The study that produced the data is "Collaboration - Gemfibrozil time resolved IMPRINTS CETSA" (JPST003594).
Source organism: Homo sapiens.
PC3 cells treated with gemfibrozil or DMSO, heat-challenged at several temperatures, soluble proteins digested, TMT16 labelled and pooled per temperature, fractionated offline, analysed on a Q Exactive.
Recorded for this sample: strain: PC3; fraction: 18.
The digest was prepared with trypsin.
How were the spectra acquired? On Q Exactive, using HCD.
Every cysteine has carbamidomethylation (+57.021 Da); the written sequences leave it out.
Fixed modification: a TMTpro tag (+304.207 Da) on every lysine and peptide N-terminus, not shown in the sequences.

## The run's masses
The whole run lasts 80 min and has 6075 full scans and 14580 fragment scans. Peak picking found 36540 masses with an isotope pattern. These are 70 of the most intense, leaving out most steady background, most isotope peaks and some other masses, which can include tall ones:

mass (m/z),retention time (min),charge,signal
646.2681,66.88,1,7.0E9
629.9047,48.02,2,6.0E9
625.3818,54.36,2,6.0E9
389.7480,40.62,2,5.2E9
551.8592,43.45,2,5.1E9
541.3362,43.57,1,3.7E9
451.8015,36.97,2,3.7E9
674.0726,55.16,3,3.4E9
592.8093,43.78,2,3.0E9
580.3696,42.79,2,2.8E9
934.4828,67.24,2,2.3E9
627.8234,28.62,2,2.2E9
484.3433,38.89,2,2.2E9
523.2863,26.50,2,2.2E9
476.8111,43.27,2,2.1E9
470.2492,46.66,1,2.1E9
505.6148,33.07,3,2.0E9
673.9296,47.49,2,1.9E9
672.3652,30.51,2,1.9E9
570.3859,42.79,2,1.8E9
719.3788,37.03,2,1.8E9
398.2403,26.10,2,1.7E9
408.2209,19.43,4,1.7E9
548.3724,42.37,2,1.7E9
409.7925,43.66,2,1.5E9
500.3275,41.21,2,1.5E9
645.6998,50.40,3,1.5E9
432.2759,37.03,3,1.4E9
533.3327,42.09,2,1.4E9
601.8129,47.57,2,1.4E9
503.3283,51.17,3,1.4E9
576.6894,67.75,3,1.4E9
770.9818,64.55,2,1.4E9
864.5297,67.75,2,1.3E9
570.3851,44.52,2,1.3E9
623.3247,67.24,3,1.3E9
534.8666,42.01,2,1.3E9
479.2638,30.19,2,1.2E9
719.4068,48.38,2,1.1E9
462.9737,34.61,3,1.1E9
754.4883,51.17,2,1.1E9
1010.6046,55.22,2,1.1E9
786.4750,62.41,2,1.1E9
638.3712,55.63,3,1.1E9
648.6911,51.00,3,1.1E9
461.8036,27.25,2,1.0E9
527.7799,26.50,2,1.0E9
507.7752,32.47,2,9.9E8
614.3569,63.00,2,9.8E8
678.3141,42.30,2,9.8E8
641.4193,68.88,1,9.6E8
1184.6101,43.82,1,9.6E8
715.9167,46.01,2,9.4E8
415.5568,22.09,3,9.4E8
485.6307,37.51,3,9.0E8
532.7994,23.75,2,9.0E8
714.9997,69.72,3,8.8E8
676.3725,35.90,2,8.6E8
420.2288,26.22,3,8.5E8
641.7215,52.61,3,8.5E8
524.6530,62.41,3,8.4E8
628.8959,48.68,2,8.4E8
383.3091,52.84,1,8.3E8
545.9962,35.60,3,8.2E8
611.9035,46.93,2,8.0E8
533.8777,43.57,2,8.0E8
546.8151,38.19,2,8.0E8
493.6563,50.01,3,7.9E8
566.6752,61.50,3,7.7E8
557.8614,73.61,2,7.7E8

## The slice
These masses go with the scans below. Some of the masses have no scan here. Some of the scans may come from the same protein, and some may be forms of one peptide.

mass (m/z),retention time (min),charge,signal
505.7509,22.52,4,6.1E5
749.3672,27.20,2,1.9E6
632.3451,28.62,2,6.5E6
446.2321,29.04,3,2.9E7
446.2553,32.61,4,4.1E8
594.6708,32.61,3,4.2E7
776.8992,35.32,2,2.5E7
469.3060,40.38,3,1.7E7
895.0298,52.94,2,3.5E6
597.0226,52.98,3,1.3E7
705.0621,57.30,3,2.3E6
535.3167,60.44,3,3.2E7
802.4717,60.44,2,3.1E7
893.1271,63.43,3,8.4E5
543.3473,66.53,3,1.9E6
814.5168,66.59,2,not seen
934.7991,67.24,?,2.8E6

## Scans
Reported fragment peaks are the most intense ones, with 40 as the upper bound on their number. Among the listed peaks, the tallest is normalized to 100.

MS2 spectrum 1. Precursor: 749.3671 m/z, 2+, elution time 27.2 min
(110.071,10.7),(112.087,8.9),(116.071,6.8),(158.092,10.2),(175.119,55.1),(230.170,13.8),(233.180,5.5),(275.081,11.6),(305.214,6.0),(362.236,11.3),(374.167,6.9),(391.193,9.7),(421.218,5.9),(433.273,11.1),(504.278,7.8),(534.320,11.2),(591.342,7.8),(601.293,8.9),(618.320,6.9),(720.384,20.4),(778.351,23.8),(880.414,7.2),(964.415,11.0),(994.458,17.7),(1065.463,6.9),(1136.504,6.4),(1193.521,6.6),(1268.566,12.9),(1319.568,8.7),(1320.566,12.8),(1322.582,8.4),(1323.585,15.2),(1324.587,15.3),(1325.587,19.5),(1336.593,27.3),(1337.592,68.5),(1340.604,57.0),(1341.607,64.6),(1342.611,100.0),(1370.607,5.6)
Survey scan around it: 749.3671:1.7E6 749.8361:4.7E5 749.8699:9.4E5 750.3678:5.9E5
Interpreted peaks: 175.119 y1 | 391.193 y3 | 504.278 y4 | 618.320 y5 | 778.351 y6 | 964.415 y8 | 1065.463 y9 | 1136.504 y10 | 362.236 b1 | 433.273 b2 | 534.320 b3 | 591.342 b4 | 720.384 b5 | 880.414 b6 | 994.458 b7 | 158.092 y1-NH3 | 374.167 y3-NH3 | 601.293 y5-NH3 | 112.087 R-NH3 immonium | 305.214 intact tag
Proposed peptide: GATGECNISER
Confidence: confident, 99%

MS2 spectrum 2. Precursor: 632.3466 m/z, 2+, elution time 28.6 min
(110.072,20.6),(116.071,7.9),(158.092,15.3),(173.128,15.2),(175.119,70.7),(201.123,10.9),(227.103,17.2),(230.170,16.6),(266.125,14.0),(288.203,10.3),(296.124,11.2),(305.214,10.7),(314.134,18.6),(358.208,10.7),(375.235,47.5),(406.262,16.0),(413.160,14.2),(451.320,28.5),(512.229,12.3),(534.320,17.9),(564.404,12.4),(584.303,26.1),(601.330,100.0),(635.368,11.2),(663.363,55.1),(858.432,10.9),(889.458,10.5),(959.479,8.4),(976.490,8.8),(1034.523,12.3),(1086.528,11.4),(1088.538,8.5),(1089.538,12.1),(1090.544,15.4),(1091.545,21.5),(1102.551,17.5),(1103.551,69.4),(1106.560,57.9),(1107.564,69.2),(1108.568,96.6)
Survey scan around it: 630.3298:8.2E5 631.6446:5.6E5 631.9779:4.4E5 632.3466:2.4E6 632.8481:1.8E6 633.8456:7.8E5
Interpreted peaks: 175.119 y1 | 288.203 y2 | 375.235 y3 | 601.330 y5 | 858.432 y7 | 406.262 b1 | 534.320 b2 | 663.363 b3 | 889.458 b5 | 976.490 b6 | 158.092 y1-NH3 | 358.208 y3-NH3 | 584.303 y5-NH3 | 635.368 a3 | 173.128 internal SI-CO | 201.123 internal SI | 227.103 internal EP | 296.124 internal PES-H2O | 314.134 internal PES | 305.214 intact tag
Proposed peptide: TQEPESIR
Confidence: confident, 99%

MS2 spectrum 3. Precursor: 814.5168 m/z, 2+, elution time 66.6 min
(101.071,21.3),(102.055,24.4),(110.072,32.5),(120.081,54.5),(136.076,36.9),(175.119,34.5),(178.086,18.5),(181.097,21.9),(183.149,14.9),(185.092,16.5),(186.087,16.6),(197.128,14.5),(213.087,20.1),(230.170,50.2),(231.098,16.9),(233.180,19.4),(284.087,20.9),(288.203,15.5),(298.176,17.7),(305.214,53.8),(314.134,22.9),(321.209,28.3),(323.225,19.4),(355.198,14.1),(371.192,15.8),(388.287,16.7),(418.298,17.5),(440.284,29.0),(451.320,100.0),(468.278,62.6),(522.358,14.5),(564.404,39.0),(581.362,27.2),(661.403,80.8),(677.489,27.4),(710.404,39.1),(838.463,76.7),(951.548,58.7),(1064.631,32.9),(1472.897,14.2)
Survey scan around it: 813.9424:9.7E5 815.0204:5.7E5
Interpreted peaks: 451.320 y1 | 564.404 y2 | 677.489 y3 | 468.278 b1 | 581.362 b2 | 710.404 b3 | 838.463 b4 | 951.548 b5 | 1064.631 b6 | 440.284 a1 | 371.192 internal LEQ | 101.071 Q immonium | 102.055 E immonium | 136.076 Y immonium | 305.214 intact tag
Proposed peptide: YLEQLILK
Confidence: confident, 99%

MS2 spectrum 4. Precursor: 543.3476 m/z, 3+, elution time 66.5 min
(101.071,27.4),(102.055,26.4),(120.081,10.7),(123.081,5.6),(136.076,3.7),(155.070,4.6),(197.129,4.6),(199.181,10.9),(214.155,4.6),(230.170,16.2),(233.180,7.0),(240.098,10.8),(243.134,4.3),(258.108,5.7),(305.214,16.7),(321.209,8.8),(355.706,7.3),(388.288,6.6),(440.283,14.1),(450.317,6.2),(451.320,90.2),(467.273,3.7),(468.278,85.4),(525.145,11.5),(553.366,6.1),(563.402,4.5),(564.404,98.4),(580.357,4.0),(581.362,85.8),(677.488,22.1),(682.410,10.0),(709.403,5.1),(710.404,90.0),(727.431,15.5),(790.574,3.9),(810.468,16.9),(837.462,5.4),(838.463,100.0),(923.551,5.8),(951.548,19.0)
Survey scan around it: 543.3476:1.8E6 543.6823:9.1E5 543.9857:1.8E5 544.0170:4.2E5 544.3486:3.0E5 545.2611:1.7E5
The same neutral mass as scan 3, at another charge and at about the same time. Recurring here: scan 3's b1, b2, b3, b4, b5, y1, y2 and y3.
Interpreted peaks: 451.320 y1 | 564.404 y2 | 677.488 y3 | 790.574 y4 | 468.278 b1 | 581.362 b2 | 710.404 b3 | 838.463 b4 | 951.548 b5 | 440.283 a1 | 553.366 a2 | 682.410 a3 | 810.468 a4 | 923.551 a5 | 240.098 internal EQ-H2O | 243.134 internal LE | 258.108 internal EQ | 101.071 Q immonium | 102.055 E immonium | 136.076 Y immonium | 305.214 intact tag
Proposed peptide: YLEQLILK
Confidence: confident, 99%

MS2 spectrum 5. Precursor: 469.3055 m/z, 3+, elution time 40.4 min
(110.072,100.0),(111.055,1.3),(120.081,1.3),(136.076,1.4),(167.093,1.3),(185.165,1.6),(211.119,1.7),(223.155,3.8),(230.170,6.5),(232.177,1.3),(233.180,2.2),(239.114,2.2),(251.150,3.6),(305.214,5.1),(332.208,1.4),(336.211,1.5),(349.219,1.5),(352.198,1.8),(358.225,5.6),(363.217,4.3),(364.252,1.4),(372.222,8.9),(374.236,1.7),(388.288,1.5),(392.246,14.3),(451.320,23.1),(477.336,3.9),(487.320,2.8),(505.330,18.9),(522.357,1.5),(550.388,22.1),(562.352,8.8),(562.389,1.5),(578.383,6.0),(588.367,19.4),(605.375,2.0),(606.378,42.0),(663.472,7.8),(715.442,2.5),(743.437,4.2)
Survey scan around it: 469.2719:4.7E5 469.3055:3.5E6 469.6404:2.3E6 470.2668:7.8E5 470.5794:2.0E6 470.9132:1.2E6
Interpreted peaks: 451.320 y1 | 550.388 y2 | 663.472 y3 | 392.246 b1 | 505.330 b2 | 606.378 b3 | 743.437 b4 | 372.222 b4²⁺ | 487.320 b2-H2O | 588.367 b3-H2O | 363.217 b4-H2O²⁺ | 364.252 a1 | 477.336 a2 | 578.383 a3 | 715.442 a4 | 211.119 internal TH-CO | 223.155 internal HL-CO | 239.114 internal TH | 251.150 internal HL | 352.198 internal LTH | 110.072 H immonium | 305.214 intact tag
Proposed peptide: SLTHLVK
Confidence: confident, 99%

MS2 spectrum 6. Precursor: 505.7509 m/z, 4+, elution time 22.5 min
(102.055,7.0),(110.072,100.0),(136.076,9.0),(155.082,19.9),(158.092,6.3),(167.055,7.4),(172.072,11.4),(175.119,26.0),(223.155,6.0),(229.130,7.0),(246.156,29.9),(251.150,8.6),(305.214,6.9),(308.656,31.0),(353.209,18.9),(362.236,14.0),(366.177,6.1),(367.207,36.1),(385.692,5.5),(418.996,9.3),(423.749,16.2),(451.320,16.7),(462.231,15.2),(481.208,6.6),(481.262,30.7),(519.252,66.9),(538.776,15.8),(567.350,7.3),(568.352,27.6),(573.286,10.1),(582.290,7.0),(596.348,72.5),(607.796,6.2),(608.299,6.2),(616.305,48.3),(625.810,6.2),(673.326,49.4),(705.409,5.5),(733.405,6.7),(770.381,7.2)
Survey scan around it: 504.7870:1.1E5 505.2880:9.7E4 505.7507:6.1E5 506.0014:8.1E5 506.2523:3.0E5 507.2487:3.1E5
Interpreted peaks: 175.119 y1 | 246.156 y2 | 462.231 y4 | 519.252 y5 | 616.305 y6 | 308.656 y6²⁺ | 673.326 y7 | 770.381 y8 | 385.692 y8²⁺ | 362.236 b1 | 596.348 b3 | 733.405 b4 | 367.207 b4²⁺ | 423.749 b5²⁺ | 481.262 b6²⁺ | 538.776 b7²⁺ | 582.290 b8²⁺ | 625.810 b9²⁺ | 158.092 y1-NH3 | 229.130 y2-NH3 | 573.286 b8-H2O²⁺ | 568.352 a3 | 705.409 a4 | 155.082 internal PG | 223.155 internal HL-CO | 251.150 internal HL | 366.177 internal HLD | 481.208 internal HLDN[Deamidated] | 102.055 E immonium | 110.072 H immonium | 305.214 intact tag
Proposed peptide: GPHHLDN[Deamidated]SSPGPGSEAR
Confidence: confident, 99%

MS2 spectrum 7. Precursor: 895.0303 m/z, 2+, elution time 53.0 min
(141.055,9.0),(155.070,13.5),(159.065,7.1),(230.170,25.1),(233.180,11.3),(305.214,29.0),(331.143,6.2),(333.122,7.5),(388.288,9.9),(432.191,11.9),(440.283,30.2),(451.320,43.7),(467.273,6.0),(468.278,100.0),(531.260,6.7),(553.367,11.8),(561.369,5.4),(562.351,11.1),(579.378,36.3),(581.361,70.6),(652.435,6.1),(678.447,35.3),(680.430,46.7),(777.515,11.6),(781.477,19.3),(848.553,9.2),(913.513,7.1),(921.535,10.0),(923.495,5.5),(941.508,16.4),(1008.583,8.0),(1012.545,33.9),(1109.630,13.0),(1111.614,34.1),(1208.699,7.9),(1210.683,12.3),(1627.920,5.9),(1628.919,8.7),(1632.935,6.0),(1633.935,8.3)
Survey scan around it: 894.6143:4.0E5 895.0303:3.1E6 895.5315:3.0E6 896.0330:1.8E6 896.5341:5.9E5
Interpreted peaks: 451.320 y1 | 579.378 y2 | 678.447 y3 | 777.515 y4 | 848.553 y5 | 1008.583 y6 | 1109.630 y7 | 1208.699 y8 | 468.278 b1 | 581.361 b2 | 680.430 b3 | 781.477 b4 | 941.508 b5 | 1012.545 b6 | 1111.614 b7 | 1210.683 b8 | 561.369 y2-H2O | 562.351 y2-NH3 | 923.495 b5-H2O | 440.283 a1 | 553.367 a2 | 652.435 a3 | 913.513 a5 | 331.143 internal CAV | 333.122 internal TCA | 432.191 internal VTCA | 305.214 intact tag
Proposed peptide: YIVTCAVVQK
Confidence: confident, 99%

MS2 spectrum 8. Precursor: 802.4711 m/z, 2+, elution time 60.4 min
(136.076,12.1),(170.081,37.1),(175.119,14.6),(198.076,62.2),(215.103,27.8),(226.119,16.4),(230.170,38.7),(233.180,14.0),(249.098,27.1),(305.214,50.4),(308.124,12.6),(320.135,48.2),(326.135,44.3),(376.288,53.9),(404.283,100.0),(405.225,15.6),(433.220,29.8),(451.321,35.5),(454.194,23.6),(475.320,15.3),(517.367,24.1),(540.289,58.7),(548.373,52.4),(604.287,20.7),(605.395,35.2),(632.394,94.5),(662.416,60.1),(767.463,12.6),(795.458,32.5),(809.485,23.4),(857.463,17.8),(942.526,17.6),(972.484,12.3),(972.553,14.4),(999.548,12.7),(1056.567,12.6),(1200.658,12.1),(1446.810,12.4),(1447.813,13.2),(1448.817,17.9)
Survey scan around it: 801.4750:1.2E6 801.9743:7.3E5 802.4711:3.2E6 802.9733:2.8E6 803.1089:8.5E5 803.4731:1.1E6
Interpreted peaks: 451.321 y1 | 548.373 y2 | 605.395 y3 | 662.416 y4 | 809.485 y5 | 972.553 y6 | 1200.658 y8 | 404.283 b1 | 517.367 b2 | 632.394 b3 | 795.458 b4 | 942.526 b5 | 999.548 b6 | 1056.567 b7 | 376.288 a1 | 767.463 a4 | 136.076 Y immonium | 305.214 intact tag
Proposed peptide: VLDYFGGPK
Confidence: confident, 99%

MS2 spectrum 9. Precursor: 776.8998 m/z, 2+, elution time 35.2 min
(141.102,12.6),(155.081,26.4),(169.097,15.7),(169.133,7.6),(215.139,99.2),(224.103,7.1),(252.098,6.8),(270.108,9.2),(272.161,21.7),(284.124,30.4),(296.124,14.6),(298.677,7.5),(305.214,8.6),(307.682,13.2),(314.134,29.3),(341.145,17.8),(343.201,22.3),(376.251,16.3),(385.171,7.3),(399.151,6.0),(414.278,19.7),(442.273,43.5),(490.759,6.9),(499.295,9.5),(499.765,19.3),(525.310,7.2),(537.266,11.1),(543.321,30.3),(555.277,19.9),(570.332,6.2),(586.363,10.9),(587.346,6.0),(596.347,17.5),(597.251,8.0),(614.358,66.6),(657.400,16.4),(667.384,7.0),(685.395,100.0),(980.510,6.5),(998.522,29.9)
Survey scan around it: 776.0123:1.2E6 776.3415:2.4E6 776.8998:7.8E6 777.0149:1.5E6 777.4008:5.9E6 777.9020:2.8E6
Interpreted peaks: 215.139 y2 | 272.161 y3 | 555.277 y6 | 442.273 b1 | 543.321 b2 | 614.358 b3 | 685.395 b4 | 998.522 b7 | 499.765 b7²⁺ | 537.266 y6-H2O | 525.310 b2-H2O | 596.347 b3-H2O | 667.384 b4-H2O | 980.510 b7-H2O | 490.759 b7-H2O²⁺ | 414.278 a1 | 586.363 a3 | 657.400 a4 | 141.102 internal AP-CO | 155.081 internal GP | 169.097 internal AP | 270.108 internal DGP | 284.124 internal DPA | 296.124 internal PTD-H2O | 314.134 internal PTD | 341.145 internal PADG | 385.171 internal APTD | 399.151 internal DPAD | 597.251 internal PTDPAD | 305.214 intact tag
Proposed peptide: HTAAPTDPADGPV
Confidence: confident, 99%

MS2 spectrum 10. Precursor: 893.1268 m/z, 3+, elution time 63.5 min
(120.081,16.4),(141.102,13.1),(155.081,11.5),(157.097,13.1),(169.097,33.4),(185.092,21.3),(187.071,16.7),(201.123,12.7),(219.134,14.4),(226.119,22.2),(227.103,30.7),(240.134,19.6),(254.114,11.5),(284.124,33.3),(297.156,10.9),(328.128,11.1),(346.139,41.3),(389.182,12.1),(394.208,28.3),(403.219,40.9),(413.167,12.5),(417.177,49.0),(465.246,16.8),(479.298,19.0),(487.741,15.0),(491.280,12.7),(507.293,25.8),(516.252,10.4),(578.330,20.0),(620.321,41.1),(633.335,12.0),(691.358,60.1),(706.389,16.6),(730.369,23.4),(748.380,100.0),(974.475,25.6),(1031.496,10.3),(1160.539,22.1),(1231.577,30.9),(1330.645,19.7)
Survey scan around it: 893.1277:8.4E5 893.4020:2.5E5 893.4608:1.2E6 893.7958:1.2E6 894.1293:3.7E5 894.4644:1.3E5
Interpreted peaks: 219.134 y2 | 403.219 y4 | 491.280 b2 | 620.321 b3 | 691.358 b4 | 748.380 b5 | 974.475 b7 | 1031.496 b8 | 1160.539 b9 | 1231.577 b10 | 1330.645 b11 | 201.123 y2-H2O | 730.369 b5-H2O | 141.102 internal PA-CO | 155.081 internal GP | 157.097 internal PS-CO | 169.097 internal PA | 185.092 internal PS | 187.071 internal EG | 226.119 internal QP | 227.103 internal PE | 240.134 internal PAA | 284.124 internal GPE | 297.156 internal AQP | 394.208 internal PAGPA | 413.167 internal PEGE | 465.246 internal PAAPAG | 507.293 internal PAGPAL | 578.330 internal PALAQP
Proposed peptide: GEEAGPEGEAVPAAPAGPALAQPSSL
Confidence: fairly confident, 90%

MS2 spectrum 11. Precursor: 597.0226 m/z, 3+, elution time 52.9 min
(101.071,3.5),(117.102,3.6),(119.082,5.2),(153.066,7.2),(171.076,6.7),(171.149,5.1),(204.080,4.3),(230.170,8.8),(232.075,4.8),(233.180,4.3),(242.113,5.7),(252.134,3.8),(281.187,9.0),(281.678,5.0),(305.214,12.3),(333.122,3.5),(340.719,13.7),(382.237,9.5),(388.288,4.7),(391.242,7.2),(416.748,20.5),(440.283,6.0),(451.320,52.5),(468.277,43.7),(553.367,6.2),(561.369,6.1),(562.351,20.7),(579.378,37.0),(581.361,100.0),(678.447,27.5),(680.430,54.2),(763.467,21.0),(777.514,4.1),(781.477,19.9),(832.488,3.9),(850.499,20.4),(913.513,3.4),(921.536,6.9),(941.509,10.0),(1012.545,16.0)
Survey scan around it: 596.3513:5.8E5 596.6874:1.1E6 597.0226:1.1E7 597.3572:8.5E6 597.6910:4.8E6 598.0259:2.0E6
The same neutral mass as scan 7, at another charge and at about the same time. Recurring here: scan 7's b3, b4, b5, b6, y1, y2, y3 and y4.
Interpreted peaks: 451.320 y1 | 579.378 y2 | 678.447 y3 | 777.514 y4 | 468.277 b1 | 581.361 b2 | 680.430 b3 | 781.477 b4 | 941.509 b5 | 1012.545 b6 | 561.369 y2-H2O | 562.351 y2-NH3 | 281.678 y2-NH3²⁺ | 763.467 b4-H2O | 440.283 a1 | 553.367 a2 | 913.513 a5 | 204.080 internal CA-CO | 232.075 internal CA | 333.122 internal TCA | 101.071 Q immonium | 305.214 intact tag
Proposed peptide: YIVTCAVVQK
Confidence: confident, 99%

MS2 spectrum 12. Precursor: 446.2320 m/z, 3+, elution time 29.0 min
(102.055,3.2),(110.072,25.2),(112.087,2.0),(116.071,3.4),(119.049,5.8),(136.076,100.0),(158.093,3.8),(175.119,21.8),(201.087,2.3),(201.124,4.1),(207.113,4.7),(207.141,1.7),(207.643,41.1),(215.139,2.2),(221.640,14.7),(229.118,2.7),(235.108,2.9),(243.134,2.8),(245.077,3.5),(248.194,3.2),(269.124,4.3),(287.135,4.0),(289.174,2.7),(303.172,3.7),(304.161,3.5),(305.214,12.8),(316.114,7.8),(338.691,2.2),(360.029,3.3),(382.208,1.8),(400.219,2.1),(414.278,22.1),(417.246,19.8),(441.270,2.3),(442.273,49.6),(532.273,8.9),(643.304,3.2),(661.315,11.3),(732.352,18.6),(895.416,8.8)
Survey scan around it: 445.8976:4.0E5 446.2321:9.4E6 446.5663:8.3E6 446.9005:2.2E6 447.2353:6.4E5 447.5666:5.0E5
Interpreted peaks: 175.119 y1 | 304.161 y2 | 417.246 y3 | 532.273 y4 | 661.315 y5 | 732.352 y6 | 895.416 y7 | 442.273 b1 | 221.640 b1²⁺ | 303.172 b2²⁺ | 338.691 b3²⁺ | 158.093 y1-NH3 | 287.135 y2-NH3 | 400.219 y3-NH3 | 643.304 y5-H2O | 414.278 a1 | 201.087 internal AE | 201.124 internal DL-CO | 207.113 internal YA-CO | 215.139 internal LE-CO | 229.118 internal DL | 235.108 internal YA | 243.134 internal LE | 245.077 internal ED | 316.114 internal AED | 102.055 E immonium | 110.072 H immonium | 112.087 R-NH3 immonium | 136.076 Y immonium | 305.214 intact tag
Proposed peptide: HYAEDLER
Confidence: confident, 99%

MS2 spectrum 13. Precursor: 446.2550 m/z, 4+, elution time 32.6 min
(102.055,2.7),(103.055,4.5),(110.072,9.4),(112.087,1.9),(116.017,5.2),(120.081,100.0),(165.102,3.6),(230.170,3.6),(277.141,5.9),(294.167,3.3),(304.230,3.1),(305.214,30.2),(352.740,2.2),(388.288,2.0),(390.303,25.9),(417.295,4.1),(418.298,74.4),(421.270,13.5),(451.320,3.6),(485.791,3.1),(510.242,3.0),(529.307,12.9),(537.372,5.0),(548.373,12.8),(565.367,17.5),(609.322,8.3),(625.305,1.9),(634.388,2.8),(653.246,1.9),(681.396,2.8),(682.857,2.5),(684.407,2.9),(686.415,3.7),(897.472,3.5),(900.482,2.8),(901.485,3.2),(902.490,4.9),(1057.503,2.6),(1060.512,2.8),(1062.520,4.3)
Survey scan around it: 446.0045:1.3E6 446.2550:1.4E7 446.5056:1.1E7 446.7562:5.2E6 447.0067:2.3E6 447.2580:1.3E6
Interpreted peaks: 451.320 y1 | 548.373 y2 | 352.740 y3²⁺ | 421.270 y4²⁺ | 485.791 y5²⁺ | 529.307 y6²⁺ | 609.322 y7²⁺ | 682.857 y8²⁺ | 418.298 b1 | 565.367 b2 | 1060.512 b6-H2O | 390.303 a1 | 537.372 a2 | 294.167 internal HR | 510.242 internal SEHR | 102.055 E immonium | 110.072 H immonium | 112.087 R-NH3 immonium | 120.081 F immonium | 305.214 intact tag
Proposed peptide: LFCSEHRPK
Confidence: confident, 99%

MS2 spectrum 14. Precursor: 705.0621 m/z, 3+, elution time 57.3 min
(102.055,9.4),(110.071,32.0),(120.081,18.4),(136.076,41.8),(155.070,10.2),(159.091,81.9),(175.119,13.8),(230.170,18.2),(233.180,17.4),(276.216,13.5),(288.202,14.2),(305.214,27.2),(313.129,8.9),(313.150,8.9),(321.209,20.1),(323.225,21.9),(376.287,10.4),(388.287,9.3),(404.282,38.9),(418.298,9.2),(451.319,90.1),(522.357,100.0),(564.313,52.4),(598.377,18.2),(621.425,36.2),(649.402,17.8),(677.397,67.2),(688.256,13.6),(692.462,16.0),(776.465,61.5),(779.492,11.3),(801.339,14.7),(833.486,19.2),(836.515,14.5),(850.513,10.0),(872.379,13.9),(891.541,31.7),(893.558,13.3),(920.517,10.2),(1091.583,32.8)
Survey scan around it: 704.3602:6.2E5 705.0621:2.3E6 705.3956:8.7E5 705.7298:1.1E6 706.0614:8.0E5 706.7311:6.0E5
Interpreted peaks: 451.319 y1 | 522.357 y2 | 621.425 y3 | 692.462 y4 | 779.492 y5 | 836.515 y6 | 404.282 b1 | 564.313 b2 | 677.397 b3 | 776.465 b4 | 833.486 b5 | 920.517 b6 | 1091.583 b8 | 376.287 a1 | 649.402 a3 | 159.091 W immonium | 305.214 intact tag
Proposed peptide: VCIVGSGNWGSAVAK
Confidence: confident, 99%

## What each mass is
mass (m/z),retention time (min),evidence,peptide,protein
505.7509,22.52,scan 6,GPHHLDN[Deamidated]SSPGPGSEAR,ATXN2L
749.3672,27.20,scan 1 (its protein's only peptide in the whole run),GATGECNISER,KCTD3 (rests on one peptide)
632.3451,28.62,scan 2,TQEPESIR,CLTB
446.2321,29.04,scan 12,HYAEDLER,HPRT1
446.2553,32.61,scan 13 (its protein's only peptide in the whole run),LFCSEHRPK,HMGB2 (rests on one peptide)
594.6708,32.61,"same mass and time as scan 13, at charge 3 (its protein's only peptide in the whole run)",LFCSEHRPK,HMGB2 (rests on one peptide)
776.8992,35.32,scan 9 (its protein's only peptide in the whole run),HTAAPTDPADGPV,PLP2 (rests on one peptide)
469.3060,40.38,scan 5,SLTHLVK,DYNLT3
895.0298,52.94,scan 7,YIVTCAVVQK,DYNLT3
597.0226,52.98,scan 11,YIVTCAVVQK,DYNLT3
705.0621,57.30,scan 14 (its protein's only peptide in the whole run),VCIVGSGNWGSAVAK,GPD1L (rests on one peptide)
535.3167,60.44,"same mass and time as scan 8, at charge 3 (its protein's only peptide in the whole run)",VLDYFGGPK,CREG1 (rests on one peptide)
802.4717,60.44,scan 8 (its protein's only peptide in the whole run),VLDYFGGPK,CREG1 (rests on one peptide)
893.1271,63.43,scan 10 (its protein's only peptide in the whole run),GEEAGPEGEAVPAAPAGPALAQPSSL,SLC25A29 (rests on one peptide)
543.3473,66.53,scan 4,YLEQLILK,NMD3
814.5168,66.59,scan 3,YLEQLILK,NMD3
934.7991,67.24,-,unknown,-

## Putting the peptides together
- Scans 5, 7 and 11: 2 peptides of Dynein light chain Tctex-type 3 (DYNLT3, P51808). These scans cover residues 51-57 and 64-73 of its 116 residues.